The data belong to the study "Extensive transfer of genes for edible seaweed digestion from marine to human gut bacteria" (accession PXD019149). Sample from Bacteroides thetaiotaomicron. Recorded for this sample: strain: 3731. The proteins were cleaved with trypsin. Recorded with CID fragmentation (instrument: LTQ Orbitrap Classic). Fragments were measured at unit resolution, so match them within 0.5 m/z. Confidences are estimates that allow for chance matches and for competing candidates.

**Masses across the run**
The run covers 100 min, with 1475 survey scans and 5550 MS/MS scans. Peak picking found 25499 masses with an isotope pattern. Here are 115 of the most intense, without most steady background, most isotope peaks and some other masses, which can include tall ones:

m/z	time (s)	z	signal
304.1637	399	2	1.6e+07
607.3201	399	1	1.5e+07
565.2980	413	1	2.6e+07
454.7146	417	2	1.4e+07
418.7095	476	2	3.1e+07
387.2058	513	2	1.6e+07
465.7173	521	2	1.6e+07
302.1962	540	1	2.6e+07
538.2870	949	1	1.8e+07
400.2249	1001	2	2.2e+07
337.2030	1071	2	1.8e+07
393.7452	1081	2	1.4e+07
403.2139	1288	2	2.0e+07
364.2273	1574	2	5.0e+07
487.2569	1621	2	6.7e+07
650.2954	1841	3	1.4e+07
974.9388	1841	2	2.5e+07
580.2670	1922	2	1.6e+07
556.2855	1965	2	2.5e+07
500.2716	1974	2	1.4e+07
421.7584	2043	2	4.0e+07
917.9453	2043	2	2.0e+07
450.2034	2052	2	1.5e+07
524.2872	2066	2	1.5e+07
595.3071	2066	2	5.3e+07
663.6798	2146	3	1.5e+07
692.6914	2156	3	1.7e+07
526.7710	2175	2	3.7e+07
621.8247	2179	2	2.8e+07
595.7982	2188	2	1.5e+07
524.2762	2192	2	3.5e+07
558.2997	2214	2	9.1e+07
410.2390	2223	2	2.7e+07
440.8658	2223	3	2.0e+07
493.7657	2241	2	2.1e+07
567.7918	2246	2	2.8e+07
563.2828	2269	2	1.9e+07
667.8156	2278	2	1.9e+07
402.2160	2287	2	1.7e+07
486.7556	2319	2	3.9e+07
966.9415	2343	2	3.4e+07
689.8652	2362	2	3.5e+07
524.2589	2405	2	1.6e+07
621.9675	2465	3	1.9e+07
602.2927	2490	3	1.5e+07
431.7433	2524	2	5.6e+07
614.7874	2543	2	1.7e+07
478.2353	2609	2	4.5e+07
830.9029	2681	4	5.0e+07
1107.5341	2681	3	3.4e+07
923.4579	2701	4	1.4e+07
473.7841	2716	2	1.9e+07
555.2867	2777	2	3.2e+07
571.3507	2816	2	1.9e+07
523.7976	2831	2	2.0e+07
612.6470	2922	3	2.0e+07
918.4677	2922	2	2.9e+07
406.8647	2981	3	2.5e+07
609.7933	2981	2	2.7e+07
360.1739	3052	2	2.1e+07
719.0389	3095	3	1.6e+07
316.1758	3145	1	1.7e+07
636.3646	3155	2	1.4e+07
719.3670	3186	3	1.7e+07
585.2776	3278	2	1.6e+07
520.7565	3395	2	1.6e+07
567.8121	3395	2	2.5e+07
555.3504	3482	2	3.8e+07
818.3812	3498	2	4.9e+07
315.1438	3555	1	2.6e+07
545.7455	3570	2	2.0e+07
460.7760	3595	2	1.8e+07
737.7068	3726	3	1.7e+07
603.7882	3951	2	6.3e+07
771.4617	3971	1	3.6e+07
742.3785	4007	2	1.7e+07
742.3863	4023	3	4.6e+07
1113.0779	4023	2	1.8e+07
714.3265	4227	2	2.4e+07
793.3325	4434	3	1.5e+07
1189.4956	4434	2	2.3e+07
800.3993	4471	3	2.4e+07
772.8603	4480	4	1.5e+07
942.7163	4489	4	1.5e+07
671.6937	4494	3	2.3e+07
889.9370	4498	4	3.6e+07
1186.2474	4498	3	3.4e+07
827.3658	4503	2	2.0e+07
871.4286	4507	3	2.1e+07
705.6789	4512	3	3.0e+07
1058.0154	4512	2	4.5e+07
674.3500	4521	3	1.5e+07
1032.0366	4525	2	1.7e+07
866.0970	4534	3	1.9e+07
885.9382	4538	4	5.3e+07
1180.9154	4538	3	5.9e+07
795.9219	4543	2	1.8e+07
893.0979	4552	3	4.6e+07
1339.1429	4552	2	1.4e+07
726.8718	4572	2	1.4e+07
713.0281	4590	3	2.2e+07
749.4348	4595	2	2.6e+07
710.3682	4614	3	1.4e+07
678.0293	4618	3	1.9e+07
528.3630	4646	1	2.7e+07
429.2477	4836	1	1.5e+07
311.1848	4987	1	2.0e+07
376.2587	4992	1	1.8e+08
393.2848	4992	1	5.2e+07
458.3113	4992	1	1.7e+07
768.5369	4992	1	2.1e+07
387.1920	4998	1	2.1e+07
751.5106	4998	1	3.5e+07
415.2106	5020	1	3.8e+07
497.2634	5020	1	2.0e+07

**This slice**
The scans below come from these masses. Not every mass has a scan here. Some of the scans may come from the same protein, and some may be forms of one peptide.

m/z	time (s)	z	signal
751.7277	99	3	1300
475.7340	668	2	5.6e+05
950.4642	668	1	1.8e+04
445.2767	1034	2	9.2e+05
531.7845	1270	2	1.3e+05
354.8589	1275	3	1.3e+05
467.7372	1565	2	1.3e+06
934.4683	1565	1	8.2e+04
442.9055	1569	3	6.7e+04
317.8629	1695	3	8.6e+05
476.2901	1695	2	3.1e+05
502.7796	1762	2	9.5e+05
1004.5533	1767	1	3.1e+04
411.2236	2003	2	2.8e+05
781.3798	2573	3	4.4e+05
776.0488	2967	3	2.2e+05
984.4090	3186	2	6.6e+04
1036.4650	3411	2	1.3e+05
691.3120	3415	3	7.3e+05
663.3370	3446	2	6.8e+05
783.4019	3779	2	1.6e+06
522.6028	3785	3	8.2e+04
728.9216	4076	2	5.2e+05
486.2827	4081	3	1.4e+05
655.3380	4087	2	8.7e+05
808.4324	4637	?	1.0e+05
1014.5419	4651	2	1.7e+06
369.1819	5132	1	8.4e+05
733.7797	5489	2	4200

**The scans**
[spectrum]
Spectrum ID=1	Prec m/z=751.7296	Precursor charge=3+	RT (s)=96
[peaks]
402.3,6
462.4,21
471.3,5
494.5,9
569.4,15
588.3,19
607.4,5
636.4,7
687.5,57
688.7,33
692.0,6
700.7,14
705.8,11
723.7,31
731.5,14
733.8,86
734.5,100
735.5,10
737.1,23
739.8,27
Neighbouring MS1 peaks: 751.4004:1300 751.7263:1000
Assignment: none found

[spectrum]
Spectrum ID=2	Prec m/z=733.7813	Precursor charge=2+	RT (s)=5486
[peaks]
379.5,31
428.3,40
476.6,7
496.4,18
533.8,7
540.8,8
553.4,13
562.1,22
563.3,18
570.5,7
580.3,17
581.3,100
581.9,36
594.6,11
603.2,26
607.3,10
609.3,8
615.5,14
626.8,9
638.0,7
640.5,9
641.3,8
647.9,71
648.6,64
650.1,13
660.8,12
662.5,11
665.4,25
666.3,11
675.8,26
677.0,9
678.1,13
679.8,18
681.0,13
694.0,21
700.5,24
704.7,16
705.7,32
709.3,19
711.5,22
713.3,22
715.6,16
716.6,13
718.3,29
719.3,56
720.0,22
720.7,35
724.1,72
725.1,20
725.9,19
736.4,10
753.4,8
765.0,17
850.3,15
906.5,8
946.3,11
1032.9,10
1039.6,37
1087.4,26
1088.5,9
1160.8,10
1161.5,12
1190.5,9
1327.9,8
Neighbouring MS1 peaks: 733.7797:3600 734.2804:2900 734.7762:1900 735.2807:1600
Assignment: unassigned

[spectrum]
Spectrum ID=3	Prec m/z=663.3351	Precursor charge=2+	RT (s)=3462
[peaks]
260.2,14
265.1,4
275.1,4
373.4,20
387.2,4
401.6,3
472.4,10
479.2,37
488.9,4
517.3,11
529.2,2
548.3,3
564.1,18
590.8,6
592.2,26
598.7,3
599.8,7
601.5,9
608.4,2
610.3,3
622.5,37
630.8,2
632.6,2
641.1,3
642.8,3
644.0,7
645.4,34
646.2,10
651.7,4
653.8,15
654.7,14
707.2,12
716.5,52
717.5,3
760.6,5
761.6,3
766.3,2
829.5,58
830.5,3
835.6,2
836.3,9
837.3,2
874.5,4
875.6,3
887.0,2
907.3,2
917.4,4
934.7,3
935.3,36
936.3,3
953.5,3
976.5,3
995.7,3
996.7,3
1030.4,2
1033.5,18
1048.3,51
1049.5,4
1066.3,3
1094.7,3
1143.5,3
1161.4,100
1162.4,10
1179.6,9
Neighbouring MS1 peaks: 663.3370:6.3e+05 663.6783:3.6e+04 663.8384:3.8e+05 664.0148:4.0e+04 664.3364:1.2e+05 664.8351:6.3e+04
Assignment: EYGM(ox)IDEVLIK (99%)
Assignments: 260.2 [y2] | 265.1 [a2] | 275.1 [b2-H2O] | 373.4 [y3] | 472.4 [y4] | 479.2 [b4-H2O] | 488.9 [y8^2+] | 517.3 [y9^2+] | 592.2 [b5-H2O] | 601.5 [y5] | 610.3 [b5] | 707.2 [b6-H2O] | 716.5 [y6] | 717.5 [y6 iso1] | 829.5 [y7] | 830.5 [y7 iso1] | 836.3 [b7-H2O] | 837.3 [b7-H2O iso1] | 953.5 [b8] | 976.5 [y8] | 1033.5 [y9] | 1179.6 [b10]

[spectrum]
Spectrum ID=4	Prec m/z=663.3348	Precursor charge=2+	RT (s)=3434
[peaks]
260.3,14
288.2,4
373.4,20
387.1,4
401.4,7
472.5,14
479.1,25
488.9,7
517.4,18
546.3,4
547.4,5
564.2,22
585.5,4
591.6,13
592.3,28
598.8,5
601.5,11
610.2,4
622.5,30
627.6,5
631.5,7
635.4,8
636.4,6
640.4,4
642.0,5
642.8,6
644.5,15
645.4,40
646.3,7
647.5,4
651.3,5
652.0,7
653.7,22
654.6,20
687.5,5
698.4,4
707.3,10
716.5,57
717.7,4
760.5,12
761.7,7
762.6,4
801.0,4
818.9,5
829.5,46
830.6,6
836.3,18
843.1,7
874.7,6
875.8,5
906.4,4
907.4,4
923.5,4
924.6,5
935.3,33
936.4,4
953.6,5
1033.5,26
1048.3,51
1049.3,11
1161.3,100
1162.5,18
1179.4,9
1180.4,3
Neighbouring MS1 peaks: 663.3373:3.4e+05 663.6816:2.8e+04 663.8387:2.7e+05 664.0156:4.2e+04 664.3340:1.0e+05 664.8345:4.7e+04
The same precursor as scan 3 and at about the same time. Recurring here: that scan's y2, y3, y4, y5, y6, y7, y8^2+ and y9^2+.
Assignment: EYGM(ox)IDEVLIK (99%)
Assignments: 260.3 [y2] | 373.4 [y3] | 472.5 [y4] | 479.1 [b4-H2O] | 488.9 [y8^2+] | 517.4 [y9^2+] | 592.3 [b5-H2O] | 601.5 [y5] | 610.2 [b5] | 698.4 [y6-H2O] | 707.3 [b6-H2O] | 716.5 [y6] | 829.5 [y7] | 830.6 [y7 iso1] | 836.3 [b7-H2O] | 953.6 [b8]

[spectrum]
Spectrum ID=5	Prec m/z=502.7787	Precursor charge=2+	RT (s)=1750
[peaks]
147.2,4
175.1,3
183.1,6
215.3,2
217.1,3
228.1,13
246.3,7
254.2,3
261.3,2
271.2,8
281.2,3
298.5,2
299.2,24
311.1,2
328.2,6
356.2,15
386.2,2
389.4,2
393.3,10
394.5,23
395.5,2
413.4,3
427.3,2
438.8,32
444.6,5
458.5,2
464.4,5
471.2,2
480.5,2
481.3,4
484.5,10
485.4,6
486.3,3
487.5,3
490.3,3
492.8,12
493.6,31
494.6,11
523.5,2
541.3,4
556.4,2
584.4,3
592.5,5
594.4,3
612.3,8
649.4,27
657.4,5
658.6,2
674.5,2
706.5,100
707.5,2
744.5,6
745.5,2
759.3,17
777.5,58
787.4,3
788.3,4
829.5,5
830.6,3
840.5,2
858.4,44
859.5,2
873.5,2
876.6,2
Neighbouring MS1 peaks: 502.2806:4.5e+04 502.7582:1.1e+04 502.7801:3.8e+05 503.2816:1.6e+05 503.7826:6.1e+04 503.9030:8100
Assignment: GAVAGGQAFVK (99%)
Assignments: 147.2 [y1] | 228.1 [b3] | 246.3 [y2] | 271.2 [a4] | 281.2 [b4-H2O] | 299.2 [b4] | 356.2 [b5] | 393.3 [y3] | 413.4 [b6] | 438.8 [y9^2+] | 464.4 [y4] | 493.6 [precursor-H2O^2+] | 541.3 [b7] | 592.5 [y5] | 594.4 [b8-H2O] | 612.3 [b8] | 649.4 [y6] | 706.5 [y7] | 707.5 [y7 iso1] | 759.3 [b9] | 777.5 [y8] | 840.5 [b10-H2O] | 858.4 [b10] | 876.6 [y9]

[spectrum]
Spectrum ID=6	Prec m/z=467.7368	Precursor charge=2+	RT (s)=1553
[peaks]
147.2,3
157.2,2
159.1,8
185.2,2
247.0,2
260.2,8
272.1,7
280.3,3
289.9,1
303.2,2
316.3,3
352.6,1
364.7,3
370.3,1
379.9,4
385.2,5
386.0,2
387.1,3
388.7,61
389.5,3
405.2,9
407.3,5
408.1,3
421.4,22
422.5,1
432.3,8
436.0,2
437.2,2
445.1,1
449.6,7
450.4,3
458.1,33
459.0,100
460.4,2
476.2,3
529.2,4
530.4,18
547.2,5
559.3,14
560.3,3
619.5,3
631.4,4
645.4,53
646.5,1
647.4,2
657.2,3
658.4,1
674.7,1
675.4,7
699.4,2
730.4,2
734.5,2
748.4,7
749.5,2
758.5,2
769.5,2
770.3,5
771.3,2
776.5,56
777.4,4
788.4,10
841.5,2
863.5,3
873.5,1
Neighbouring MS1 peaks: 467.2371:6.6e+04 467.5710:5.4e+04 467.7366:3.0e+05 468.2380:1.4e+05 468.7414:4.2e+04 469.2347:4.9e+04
Assignment: ASMDAAQLK (99%)
Assignments: 147.2 [y1] | 159.1 [b2] | 260.2 [y2] | 272.1 [b3-H2O] | 387.1 [b4-H2O] | 388.7 [y7^2+] | 405.2 [b4] | 432.3 [y8^2+] | 459.0 [precursor-H2O^2+] | 476.2 [b5] | 529.2 [b6-H2O] | 530.4 [y5] | 547.2 [b6] | 645.4 [y6] | 646.5 [y6 iso1] | 657.2 [b7-H2O] | 675.4 [b7] | 770.3 [b8-H2O] | 771.3 [b8-H2O iso1] | 776.5 [y7] | 777.4 [y7 iso1] | 788.4 [b8] | 863.5 [y8]

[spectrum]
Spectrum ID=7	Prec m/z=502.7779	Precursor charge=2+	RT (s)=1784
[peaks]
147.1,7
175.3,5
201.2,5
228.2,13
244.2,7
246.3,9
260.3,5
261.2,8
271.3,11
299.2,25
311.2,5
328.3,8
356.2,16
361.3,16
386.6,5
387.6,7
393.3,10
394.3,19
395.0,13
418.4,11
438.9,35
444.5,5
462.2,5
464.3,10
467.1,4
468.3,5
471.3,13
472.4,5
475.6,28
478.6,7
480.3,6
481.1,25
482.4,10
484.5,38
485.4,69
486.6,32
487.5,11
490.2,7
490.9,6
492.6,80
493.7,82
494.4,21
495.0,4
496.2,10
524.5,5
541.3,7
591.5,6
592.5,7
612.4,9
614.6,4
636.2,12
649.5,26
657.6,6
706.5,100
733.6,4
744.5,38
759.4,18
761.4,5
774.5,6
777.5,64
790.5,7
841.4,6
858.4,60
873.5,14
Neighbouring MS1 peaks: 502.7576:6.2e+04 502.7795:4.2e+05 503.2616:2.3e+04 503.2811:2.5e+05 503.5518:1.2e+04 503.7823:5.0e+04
Same precursor as scan 5. The peaks in common include scan 5's y2, y3, y4, y5, y6, y7, y8 and y9^2+.
Assignment: GAVAGGQAFVK (99%)
Assignments: 147.1 [y1] | 228.2 [b3] | 246.3 [y2] | 271.3 [a4] | 299.2 [b4] | 328.3 [a5] | 356.2 [b5] | 393.3 [y3] | 438.9 [y9^2+] | 464.3 [y4] | 493.7 [precursor-H2O^2+] | 541.3 [b7] | 592.5 [y5] | 612.4 [b8] | 649.5 [y6] | 706.5 [y7] | 759.4 [b9] | 777.5 [y8] | 841.4 [b10-NH3] | 858.4 [b10]

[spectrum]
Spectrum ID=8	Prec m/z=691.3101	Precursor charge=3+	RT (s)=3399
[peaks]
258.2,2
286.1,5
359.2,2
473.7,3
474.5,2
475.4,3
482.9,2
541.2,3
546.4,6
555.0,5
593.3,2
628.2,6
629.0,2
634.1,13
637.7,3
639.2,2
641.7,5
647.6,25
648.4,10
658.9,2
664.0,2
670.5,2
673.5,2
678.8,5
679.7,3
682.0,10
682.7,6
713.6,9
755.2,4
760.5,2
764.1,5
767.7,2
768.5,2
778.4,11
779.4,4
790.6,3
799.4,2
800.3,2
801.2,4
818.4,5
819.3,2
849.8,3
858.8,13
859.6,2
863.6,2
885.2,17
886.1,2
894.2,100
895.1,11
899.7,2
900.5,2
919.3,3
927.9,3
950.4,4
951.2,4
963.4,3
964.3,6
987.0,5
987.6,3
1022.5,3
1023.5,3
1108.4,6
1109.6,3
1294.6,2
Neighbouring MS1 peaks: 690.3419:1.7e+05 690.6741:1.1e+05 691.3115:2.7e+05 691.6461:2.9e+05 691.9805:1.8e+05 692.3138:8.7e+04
Assignment: VWADSDRDYWMTAQEAK (99%)
Assignments: 286.1 [b2] | 475.4 [y4] | 541.2 [b5-H2O] | 546.4 [y5] | 555.0 [b9^2+] | 647.6 [y6 or b10^2+] | 713.6 [b11^2+] | 764.1 [b12^2+] | 778.4 [y7] | 779.4 [y7 iso1] | 858.8 [y14^2+] | 863.6 [b14^2+] | 885.2 [y15-H2O^2+] | 894.2 [y15^2+] | 927.9 [b15^2+] | 963.4 [b16^2+] | 964.3 [y8] | 987.0 [y16^2+] | 1108.4 [b9] | 1109.6 [b9 iso1] | 1294.6 [b10]

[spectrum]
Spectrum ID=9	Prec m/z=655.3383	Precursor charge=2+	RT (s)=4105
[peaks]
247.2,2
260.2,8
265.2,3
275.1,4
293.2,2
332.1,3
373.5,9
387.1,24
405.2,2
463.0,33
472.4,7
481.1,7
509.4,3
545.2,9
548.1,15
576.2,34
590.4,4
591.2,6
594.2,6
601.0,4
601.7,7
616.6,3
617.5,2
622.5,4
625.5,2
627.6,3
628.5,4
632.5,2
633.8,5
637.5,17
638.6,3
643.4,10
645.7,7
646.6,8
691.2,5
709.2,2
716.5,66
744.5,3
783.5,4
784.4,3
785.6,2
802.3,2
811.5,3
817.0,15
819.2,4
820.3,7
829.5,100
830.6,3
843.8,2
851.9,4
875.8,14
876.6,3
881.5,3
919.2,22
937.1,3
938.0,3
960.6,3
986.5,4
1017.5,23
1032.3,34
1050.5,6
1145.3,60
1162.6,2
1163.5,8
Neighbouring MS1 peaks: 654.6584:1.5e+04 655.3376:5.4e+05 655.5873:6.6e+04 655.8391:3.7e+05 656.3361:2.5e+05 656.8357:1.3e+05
Against scan 4, the neutral mass is about 15.99 Da lighter. Recurring here: that scan's y2, y3, y4, y6 and y7. Moved by the same mass, divided by the ion's charge: scan 4's b5 to 594.2, y9^2+ to 509.4.
Assignment: EYGMIDEVLIK (99%)
Assignments: 260.2 [y2] | 265.2 [a2] | 275.1 [b2-H2O] | 293.2 [b2] | 332.1 [b3-H2O] | 373.5 [y3] | 463.0 [b4-H2O] | 472.4 [y4] | 509.4 [y9^2+] | 576.2 [b5-H2O] | 594.2 [b5] | 646.6 [precursor-H2O^2+] | 691.2 [b6-H2O] | 709.2 [b6] | 716.5 [y6] | 811.5 [y7-H2O] | 820.3 [b7-H2O] | 829.5 [y7] | 830.6 [y7 iso1] | 919.2 [b8-H2O] | 960.6 [y8] | 1017.5 [y9] | 1050.5 [b9] | 1162.6 [y10-H2O]

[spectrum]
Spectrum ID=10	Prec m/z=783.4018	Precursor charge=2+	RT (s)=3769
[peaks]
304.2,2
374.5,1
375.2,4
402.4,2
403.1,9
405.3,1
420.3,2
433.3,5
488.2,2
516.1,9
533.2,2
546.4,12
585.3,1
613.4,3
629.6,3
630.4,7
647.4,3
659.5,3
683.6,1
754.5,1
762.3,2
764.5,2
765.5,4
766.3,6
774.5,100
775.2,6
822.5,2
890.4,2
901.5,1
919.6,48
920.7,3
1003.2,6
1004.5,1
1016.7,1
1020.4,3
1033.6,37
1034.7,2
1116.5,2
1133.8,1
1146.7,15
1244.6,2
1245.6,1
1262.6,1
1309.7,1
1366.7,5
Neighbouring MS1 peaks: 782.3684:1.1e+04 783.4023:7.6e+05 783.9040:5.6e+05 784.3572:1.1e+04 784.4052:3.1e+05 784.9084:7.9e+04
Assignment: QAGYLNPYILEER (99%)
Assignments: 304.2 [y2] | 403.1 [b4-NH3] | 420.3 [b4] | 433.3 [y3] | 516.1 [b5-NH3] | 533.2 [b5] | 546.4 [y4] | 630.4 [b6-NH3] | 647.4 [b6] | 659.5 [y5] | 774.5 [precursor-H2O^2+] | 901.5 [y7-H2O] | 919.6 [y7] | 920.7 [y7 iso1] | 1020.4 [b9] | 1033.6 [y8] | 1034.7 [y8 iso1] | 1116.5 [b10-NH3] | 1146.7 [y9] | 1244.6 [b11-H2O] | 1366.7 [y11]

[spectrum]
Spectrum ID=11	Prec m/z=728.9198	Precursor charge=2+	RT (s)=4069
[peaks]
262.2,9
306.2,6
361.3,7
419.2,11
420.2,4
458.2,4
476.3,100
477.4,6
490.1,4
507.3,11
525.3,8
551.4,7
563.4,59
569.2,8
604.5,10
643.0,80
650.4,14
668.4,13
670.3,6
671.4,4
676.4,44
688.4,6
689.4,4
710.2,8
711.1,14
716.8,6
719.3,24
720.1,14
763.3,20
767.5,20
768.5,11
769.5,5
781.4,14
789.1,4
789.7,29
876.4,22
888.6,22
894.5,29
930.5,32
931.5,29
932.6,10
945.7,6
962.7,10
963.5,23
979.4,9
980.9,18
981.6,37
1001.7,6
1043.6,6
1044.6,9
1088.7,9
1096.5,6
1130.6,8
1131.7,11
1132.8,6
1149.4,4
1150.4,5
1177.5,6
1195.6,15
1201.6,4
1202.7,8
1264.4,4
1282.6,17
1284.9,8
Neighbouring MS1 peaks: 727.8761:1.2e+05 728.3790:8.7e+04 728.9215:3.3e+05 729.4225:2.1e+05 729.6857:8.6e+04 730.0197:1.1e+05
Assignment: TAPVSLVLISDVSR (99%)
Assignments: 262.2 [y2] | 361.3 [y3] | 458.2 [y4-H2O] | 476.3 [y4] | 477.4 [y4 iso1] | 551.4 [b6-H2O] | 563.4 [y5] | 569.2 [b6] | 643.0 [y12^2+] | 650.4 [b7-H2O] | 668.4 [b7] | 676.4 [y6] | 781.4 [b8] | 789.7 [y7] | 888.6 [y8] | 894.5 [b9] | 963.5 [b10-H2O] | 981.6 [b10] | 1001.7 [y9] | 1088.7 [y10] | 1096.5 [b11] | 1195.6 [b12] | 1282.6 [b13] | 1284.9 [y12]

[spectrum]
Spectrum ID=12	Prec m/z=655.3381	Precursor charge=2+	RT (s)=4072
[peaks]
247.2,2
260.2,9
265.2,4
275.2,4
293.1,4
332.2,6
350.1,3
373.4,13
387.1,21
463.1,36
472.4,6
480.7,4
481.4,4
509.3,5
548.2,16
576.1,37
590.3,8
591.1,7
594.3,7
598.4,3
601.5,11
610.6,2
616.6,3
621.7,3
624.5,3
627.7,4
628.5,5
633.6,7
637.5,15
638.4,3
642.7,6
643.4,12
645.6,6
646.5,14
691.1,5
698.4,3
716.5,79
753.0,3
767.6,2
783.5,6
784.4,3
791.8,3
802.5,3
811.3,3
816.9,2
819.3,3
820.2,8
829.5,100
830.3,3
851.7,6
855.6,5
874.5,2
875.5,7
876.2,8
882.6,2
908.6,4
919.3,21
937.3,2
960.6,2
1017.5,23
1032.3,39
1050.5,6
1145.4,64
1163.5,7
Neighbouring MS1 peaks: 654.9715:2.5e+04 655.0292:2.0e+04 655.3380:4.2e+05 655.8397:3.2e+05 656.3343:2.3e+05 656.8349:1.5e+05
Same precursor as scan 9. Shared peaks include scan 9's b9, y2, y3, y4, y6, y7, y8 and y9.
Assignment: EYGMIDEVLIK (99%)
Assignments: 260.2 [y2] | 265.2 [a2] | 275.2 [b2-H2O] | 293.1 [b2] | 332.2 [b3-H2O] | 350.1 [b3] | 373.4 [y3] | 463.1 [b4-H2O] | 472.4 [y4] | 481.4 [b4] | 576.1 [b5-H2O] | 594.3 [b5] | 601.5 [y5] | 646.5 [precursor-H2O^2+] | 698.4 [y6-H2O] | 716.5 [y6] | 820.2 [b7-H2O] | 829.5 [y7] | 919.3 [b8-H2O] | 937.3 [b8] | 960.6 [y8] | 1017.5 [y9] | 1050.5 [b9]

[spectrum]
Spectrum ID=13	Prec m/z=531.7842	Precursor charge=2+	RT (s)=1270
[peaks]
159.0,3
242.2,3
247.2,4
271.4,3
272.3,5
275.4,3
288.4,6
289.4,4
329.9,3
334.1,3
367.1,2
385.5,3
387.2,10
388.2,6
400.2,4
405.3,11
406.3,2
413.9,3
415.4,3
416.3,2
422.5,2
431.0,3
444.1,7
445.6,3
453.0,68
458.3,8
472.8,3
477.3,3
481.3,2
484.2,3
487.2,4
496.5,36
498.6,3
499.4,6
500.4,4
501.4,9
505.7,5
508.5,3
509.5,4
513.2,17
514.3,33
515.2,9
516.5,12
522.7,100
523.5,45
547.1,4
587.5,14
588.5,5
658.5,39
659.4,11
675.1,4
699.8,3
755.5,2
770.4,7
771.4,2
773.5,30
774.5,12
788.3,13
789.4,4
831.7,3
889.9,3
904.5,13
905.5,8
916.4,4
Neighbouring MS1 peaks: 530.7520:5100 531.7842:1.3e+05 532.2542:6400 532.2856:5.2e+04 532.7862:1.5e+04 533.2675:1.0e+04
Against scan 6, the neutral mass is about 128.09 Da heavier. The peaks in common include scan 6's b2, b4 and b8. Moved by the same mass, divided by the ion's charge: that scan's y1 to 275.4 (y2 here), y5 to 658.5 (y6 here), y6 to 773.5 (y7 here), y7 to 904.5 (y8 here), y7^2+ to 453.0 (y8^2+ here).
Assignment: ASMDAAQLKK (99%)
Assignments: 159.0 [b2] | 272.3 [b3-H2O] | 275.4 [y2] | 387.2 [b4-H2O] | 405.3 [b4] | 406.3 [b4 iso1] | 453.0 [y8^2+] | 458.3 [b5-H2O] | 496.5 [y9^2+] | 499.4 [y4-NH3] | 516.5 [y4] | 522.7 [precursor-H2O^2+] | 587.5 [y5] | 588.5 [y5 iso1] | 658.5 [y6] | 659.4 [y6 iso1] | 755.5 [y7-H2O] | 770.4 [b8-H2O] | 773.5 [y7] | 774.5 [y7 iso1] | 788.3 [b8] | 789.4 [b8 iso1] | 904.5 [y8] | 905.5 [y8 iso1] | 916.4 [b9]

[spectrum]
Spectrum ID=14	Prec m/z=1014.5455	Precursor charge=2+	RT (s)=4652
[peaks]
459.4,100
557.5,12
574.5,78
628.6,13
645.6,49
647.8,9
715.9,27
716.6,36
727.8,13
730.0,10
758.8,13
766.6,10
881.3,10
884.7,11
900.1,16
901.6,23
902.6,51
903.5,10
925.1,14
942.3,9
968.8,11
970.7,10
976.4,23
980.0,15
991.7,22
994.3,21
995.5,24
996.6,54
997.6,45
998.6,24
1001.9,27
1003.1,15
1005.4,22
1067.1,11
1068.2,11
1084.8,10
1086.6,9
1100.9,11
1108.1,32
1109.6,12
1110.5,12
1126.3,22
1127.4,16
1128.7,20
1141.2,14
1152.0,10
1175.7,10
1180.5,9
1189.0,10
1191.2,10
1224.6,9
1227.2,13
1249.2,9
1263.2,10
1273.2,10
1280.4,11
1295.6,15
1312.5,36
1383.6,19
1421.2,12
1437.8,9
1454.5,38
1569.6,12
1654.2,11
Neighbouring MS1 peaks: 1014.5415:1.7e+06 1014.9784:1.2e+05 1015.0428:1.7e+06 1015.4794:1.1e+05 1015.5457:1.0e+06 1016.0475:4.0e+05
Assignment: ALTLADLSDLLWAAN(deam)GINR (80%); or anything else (20%)
Assignments: 459.4 [y4] | 574.5 [y5] | 645.6 [y6] | 716.6 [y7] | 902.6 [y8] | 903.5 [y8 iso1] | 995.5 [b10-H2O] | 1005.4 [precursor-H2O^2+] | 1128.7 [y10] | 1312.5 [b12]

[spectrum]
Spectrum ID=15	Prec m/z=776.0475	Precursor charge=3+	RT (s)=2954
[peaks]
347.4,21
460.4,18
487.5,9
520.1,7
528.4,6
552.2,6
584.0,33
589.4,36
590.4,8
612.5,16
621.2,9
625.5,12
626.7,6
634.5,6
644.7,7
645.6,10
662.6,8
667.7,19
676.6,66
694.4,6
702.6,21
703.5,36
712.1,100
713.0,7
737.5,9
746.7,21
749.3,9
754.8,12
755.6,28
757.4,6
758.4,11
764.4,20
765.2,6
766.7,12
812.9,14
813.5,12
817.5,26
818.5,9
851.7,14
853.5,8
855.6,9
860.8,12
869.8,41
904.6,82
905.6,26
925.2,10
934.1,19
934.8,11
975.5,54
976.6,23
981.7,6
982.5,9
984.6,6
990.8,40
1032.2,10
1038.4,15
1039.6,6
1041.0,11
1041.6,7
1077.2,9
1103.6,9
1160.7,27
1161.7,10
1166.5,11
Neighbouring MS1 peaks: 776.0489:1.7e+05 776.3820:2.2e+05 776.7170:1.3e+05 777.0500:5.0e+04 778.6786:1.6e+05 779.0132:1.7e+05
Assignment: VM(ox)IHQPMGGAQGQASDIEITAR (85%); or VMIHQPM(ox)GGAQGQASDIEITAR (10%)
Assignments (first sequence): 347.4 [y3] | 460.4 [y4] | 520.1 [b10^2+] | 584.0 [b11^2+] | 589.4 [y5] | 590.4 [y5 iso1] | 612.5 [b12^2+] | 625.5 [b5] | 676.6 [b13^2+] | 702.6 [y6] | 712.1 [b14^2+] | 737.5 [y15^2+] | 755.6 [b15^2+] | 812.9 [b16^2+] | 817.5 [y7] | 818.5 [y7 iso1] | 851.7 [y17^2+] | 853.5 [b7] | 869.8 [b17^2+] | 904.6 [y8] | 905.6 [y8 iso1] | 925.2 [b18-H2O^2+] | 934.1 [b18^2+] | 975.5 [y9] | 976.6 [y9 iso1] | 981.7 [b19-H2O^2+] | 990.8 [b19^2+] | 1038.4 [b10] | 1039.6 [b10 iso1] | 1041.0 [y20^2+ or b20^2+] | 1103.6 [y10] | 1160.7 [y11] | 1161.7 [y11 iso1] | 1166.5 [b11]

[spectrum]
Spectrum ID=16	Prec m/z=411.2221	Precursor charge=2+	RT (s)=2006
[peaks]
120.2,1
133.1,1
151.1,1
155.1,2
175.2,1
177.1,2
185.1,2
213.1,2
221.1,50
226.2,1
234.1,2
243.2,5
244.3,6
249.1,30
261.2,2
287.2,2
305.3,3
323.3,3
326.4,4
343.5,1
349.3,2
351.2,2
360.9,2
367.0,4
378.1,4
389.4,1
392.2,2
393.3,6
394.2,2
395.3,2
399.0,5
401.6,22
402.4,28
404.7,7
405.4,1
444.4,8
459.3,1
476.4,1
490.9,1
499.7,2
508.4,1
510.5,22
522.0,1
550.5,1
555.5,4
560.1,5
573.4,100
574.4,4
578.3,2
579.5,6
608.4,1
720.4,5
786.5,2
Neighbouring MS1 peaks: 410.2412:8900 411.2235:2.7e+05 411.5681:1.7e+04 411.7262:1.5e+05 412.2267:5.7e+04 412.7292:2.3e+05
Assignment: TFESLPK (60%); or anything else (40%)
Assignments: 221.1 [a2] | 244.3 [y2] | 249.1 [b2] | 378.1 [b3] | 402.4 [precursor-H2O^2+] | 444.4 [y4] | 555.5 [y5-H2O] | 573.4 [y5] | 574.4 [y5 iso1] | 720.4 [y6]

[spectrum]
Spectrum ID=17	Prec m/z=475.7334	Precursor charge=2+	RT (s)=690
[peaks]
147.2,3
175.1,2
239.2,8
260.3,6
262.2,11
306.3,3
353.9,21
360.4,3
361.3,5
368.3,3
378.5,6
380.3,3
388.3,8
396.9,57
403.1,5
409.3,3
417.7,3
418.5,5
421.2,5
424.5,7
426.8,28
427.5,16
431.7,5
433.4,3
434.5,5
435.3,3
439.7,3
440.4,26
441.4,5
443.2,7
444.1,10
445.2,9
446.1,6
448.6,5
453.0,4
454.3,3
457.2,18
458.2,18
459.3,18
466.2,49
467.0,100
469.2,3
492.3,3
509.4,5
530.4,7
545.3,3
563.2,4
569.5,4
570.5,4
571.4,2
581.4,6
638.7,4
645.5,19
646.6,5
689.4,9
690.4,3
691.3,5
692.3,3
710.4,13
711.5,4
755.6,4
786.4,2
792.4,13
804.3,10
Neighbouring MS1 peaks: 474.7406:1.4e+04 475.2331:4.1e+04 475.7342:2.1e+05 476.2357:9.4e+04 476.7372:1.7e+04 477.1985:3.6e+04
Relative to scan 6, this peptide measures about 15.99 Da heavier. The peaks in common include that scan's y1, y2, y5 and y6. Shifted by that mass: that scan's b4 to 421.2, b5 to 492.3, b6 to 563.2, b7 to 691.3, y7 to 792.4.
Assignment: ASM(ox)DAAQLK (99%)
Assignments: 147.2 [y1] | 260.3 [y2] | 388.3 [y3] | 396.9 [y7^2+] | 403.1 [b4-H2O] | 421.2 [b4] | 440.4 [y8^2+] | 459.3 [y4] | 467.0 [precursor-H2O^2+] | 492.3 [b5] | 530.4 [y5] | 545.3 [b6-H2O] | 563.2 [b6] | 645.5 [y6] | 646.6 [y6 iso1] | 691.3 [b7] | 692.3 [b7 iso1] | 786.4 [b8-H2O] | 792.4 [y7]

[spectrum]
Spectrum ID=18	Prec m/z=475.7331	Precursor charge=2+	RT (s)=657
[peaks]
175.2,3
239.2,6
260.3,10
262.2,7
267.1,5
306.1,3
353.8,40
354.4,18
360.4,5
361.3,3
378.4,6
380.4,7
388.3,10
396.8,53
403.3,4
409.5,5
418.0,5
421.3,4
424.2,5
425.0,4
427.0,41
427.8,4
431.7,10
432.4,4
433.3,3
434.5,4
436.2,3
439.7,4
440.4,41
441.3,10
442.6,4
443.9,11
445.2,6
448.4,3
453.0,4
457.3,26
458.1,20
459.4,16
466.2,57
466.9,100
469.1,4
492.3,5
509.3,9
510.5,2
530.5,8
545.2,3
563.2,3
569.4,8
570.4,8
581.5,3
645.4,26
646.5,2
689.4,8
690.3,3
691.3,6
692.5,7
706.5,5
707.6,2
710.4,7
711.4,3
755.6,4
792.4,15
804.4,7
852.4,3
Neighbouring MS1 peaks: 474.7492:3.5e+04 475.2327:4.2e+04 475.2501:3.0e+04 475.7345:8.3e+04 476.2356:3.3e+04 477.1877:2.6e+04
The same precursor as scan 17. Recurring here: that scan's y2, y3, y4, y5, y6, y7, y7^2+ and y8^2+.
Assignment: ASM(ox)DAAQLK (99%)
Assignments: 260.3 [y2] | 306.1 [b3] | 388.3 [y3] | 396.8 [y7^2+] | 421.3 [b4] | 440.4 [y8^2+] | 459.4 [y4] | 466.9 [precursor-H2O^2+] | 492.3 [b5] | 530.5 [y5] | 545.2 [b6-H2O] | 563.2 [b6] | 645.4 [y6] | 646.5 [y6 iso1] | 691.3 [b7] | 792.4 [y7] | 804.4 [b8]

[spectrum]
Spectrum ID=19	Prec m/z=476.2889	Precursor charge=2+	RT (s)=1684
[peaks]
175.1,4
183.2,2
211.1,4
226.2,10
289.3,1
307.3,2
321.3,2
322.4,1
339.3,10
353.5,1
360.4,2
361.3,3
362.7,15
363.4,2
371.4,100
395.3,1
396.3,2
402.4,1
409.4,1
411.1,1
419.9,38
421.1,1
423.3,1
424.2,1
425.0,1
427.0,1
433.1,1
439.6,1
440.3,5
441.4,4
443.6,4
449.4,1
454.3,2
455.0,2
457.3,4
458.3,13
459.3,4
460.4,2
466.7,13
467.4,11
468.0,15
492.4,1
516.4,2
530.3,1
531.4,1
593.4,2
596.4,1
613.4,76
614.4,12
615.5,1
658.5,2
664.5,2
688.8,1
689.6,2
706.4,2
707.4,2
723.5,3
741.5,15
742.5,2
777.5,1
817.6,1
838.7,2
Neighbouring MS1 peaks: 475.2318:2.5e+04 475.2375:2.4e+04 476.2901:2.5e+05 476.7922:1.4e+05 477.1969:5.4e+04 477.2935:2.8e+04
Assignment: LPKPNLNR (99%)
Assignments: 175.1 [y1] | 183.2 [a2] | 211.1 [b2] | 321.3 [b3-H2O] | 339.3 [b3] | 371.4 [y6^2+] | 419.9 [y7^2+] | 467.4 [precursor-H2O^2+] | 516.4 [y4] | 613.4 [y5] | 614.4 [y5 iso1] | 723.5 [y6-H2O] | 741.5 [y6] | 742.5 [y6 iso1]

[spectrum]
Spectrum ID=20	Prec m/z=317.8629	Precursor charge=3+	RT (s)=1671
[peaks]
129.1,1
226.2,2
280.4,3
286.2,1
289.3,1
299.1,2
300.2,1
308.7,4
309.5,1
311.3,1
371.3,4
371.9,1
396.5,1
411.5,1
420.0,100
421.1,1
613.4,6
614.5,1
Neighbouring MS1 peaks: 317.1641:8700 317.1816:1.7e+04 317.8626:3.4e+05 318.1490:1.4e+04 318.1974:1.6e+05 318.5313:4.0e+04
The same neutral mass as scan 19, at another charge and at about the same time. Shared peaks include scan 19's y5, y6^2+ and y7^2+.
Assignment: LPKPNLNR (99%)
Assignments: 280.4 [y7^3+] | 371.3 [y6^2+] | 420.0 [y7^2+] | 613.4 [y5] | 614.5 [y5 iso1]

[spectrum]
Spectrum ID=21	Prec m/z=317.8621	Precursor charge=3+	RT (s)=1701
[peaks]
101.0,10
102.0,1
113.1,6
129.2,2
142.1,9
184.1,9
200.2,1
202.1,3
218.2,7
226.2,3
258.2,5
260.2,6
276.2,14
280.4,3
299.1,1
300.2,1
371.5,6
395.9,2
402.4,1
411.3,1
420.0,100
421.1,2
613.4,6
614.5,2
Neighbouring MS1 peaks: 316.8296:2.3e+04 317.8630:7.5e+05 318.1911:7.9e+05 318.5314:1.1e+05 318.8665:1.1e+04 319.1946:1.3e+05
Same neutral mass as scan 19, in a different charge state and at about the same time. The peaks in common include scan 19's y5, y6^2+ and y7^2+.
Assignment: LPKPNLNR (99%)
Assignments: 280.4 [y7^3+] | 371.5 [y6^2+] | 420.0 [y7^2+] | 613.4 [y5] | 614.5 [y5 iso1]

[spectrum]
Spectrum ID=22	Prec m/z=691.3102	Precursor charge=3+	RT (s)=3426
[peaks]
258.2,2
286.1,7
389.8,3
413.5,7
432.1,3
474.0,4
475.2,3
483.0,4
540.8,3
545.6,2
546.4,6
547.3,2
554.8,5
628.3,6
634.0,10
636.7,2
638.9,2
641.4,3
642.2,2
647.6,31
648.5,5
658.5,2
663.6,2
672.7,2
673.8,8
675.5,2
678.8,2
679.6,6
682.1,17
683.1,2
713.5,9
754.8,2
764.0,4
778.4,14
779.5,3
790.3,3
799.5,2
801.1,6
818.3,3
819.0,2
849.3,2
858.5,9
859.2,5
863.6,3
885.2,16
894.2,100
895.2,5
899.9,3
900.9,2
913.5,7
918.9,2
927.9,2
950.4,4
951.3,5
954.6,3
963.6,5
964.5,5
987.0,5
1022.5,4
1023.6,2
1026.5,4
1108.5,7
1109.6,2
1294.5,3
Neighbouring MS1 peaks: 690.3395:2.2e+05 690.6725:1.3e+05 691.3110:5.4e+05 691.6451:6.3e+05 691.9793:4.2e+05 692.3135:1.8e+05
The same precursor as scan 8 and at about the same time. Recurring here: scan 8's b15^2+, b16^2+, y4, y5, y7, y14^2+, y15^2+ and y16^2+.
Assignment: VWADSDRDYWMTAQEAK (99%)
Assignments: 286.1 [b2] | 389.8 [y7^2+] | 475.2 [y4] | 483.0 [y8^2+] | 546.4 [y5] | 547.3 [y5 iso1] | 554.8 [b9^2+] | 647.6 [b10^2+] | 713.5 [b11^2+] | 764.0 [b12^2+] | 778.4 [y7] | 779.5 [y7 iso1] | 799.5 [b13^2+] | 801.1 [y13^2+] | 858.5 [y14^2+] | 863.6 [b14^2+] | 885.2 [y15-H2O^2+] | 894.2 [y15^2+] | 927.9 [b15^2+] | 963.6 [b16^2+] | 987.0 [y16^2+] | 1108.5 [b9] | 1294.5 [b10]

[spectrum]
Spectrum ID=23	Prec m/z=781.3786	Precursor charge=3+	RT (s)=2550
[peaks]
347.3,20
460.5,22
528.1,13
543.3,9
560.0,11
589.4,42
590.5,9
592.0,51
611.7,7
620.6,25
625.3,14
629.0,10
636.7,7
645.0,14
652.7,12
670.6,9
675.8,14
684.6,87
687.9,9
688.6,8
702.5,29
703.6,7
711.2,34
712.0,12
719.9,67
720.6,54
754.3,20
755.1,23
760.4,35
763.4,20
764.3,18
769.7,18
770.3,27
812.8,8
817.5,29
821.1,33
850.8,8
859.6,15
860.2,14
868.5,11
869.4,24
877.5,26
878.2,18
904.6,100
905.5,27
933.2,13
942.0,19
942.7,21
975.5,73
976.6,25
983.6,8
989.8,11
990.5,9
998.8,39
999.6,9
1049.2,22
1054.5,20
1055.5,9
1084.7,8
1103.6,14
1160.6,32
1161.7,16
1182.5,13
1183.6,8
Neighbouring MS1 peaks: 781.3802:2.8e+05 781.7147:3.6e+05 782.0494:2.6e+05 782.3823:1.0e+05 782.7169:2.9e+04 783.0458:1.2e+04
Against scan 15, this peptide measures about 15.99 Da heavier. The peaks in common include that scan's y4, y5, y6, y7, y8, y9, y10 and y11. Moved by the same mass, divided by the ion's charge: that scan's b10 to 1054.5, b10^2+ to 528.1, b11^2+ to 592.0, b12^2+ to 620.6, b13^2+ to 684.6.
Assignment: VM(ox)IHQPM(ox)GGAQGQASDIEITAR (98%)
Assignments: 347.3 [y3] | 460.5 [y4] | 528.1 [b10^2+] | 589.4 [y5] | 590.5 [y5 iso1] | 592.0 [b11^2+] | 620.6 [b12^2+] | 625.3 [b5] | 636.7 [y12-NH3^2+] | 645.0 [y12^2+] | 684.6 [b13^2+] | 702.5 [y6] | 703.6 [y6 iso1] | 719.9 [b14^2+] | 763.4 [b15^2+] | 817.5 [y7] | 821.1 [b16^2+] | 859.6 [y17^2+] | 868.5 [b17-H2O^2+] | 877.5 [b17^2+] | 904.6 [y8] | 905.5 [y8 iso1] | 933.2 [b18-H2O^2+] | 942.0 [b18^2+] | 975.5 [y9] | 976.6 [y9 iso1] | 998.8 [b19^2+] | 1049.2 [b20^2+] | 1054.5 [b10] | 1055.5 [b10 iso1] | 1084.7 [b21^2+] | 1103.6 [y10] | 1160.6 [y11] | 1161.7 [y11 iso1]

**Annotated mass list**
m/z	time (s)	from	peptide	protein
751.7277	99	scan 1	unassigned	-
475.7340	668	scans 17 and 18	ASM(ox)DAAQLK	SagB/ThcOx family dehydrogenase (A0A943HP13)
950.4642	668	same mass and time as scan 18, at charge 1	ASM(ox)DAAQLK	SagB/ThcOx family dehydrogenase (A0A943HP13)
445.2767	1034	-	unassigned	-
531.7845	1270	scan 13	ASMDAAQLKK	SagB/ThcOx family dehydrogenase (A0A943HP13)
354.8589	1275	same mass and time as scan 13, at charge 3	ASMDAAQLKK	SagB/ThcOx family dehydrogenase (A0A943HP13)
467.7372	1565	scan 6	ASMDAAQLK	SagB/ThcOx family dehydrogenase (A0A943HP13)
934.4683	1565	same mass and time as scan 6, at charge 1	ASMDAAQLK	SagB/ThcOx family dehydrogenase (A0A943HP13)
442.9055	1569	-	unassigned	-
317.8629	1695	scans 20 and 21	LPKPNLNR	SagB/ThcOx family dehydrogenase (A0A943HP13)
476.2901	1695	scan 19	LPKPNLNR	SagB/ThcOx family dehydrogenase (A0A943HP13)
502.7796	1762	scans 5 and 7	GAVAGGQAFVK	SagB/ThcOx family dehydrogenase (A0A943HP13)
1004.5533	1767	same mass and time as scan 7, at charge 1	GAVAGGQAFVK	SagB/ThcOx family dehydrogenase (A0A943HP13)
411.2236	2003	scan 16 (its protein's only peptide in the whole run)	TFESLPK (uncertain)	Dihydrofolate reductase (A0AAW4Z8E1), if the peptide is right (rests on one peptide)
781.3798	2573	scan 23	VM(ox)IHQPM(ox)GGAQGQASDIEITAR	clpP
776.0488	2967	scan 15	VM(ox)IHQPMGGAQGQASDIEITAR (site uncertain)	clpP
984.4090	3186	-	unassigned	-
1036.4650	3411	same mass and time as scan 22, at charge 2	VWADSDRDYWMTAQEAK	clpP
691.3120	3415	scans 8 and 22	VWADSDRDYWMTAQEAK	clpP
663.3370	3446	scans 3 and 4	EYGM(ox)IDEVLIK	clpP
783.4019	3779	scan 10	QAGYLNPYILEER	clpP
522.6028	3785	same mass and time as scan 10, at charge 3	QAGYLNPYILEER	clpP
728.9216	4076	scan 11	TAPVSLVLISDVSR	SagB/ThcOx family dehydrogenase (A0A943HP13)
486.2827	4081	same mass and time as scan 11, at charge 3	TAPVSLVLISDVSR	SagB/ThcOx family dehydrogenase (A0A943HP13)
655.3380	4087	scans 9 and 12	EYGMIDEVLIK	clpP
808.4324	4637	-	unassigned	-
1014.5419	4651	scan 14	ALTLADLSDLLWAAN(deam)GINR (uncertain)	SagB/ThcOx family dehydrogenase (A0A943HP13), if the peptide is right
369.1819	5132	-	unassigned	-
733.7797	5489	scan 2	unassigned	-

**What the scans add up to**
- Scans 3, 4, 8, 9, 10, 12, 15, 22 and 23: 4 peptides of ATP-dependent Clp protease proteolytic subunit (clpP, Q8A129). These scans cover residues 26-38, 147-168 and 192-219 of its 220 residues.
- Scans 5, 6, 7, 11, 13, 17, 18, 19, 20 and 21: 5 peptides of SagB/ThcOx family dehydrogenase (KHY35_04615, A0A943HP13). These scans cover residues 26-33, 119-143 and 182-191 of its 211 residues. Scan 14 may belong here too.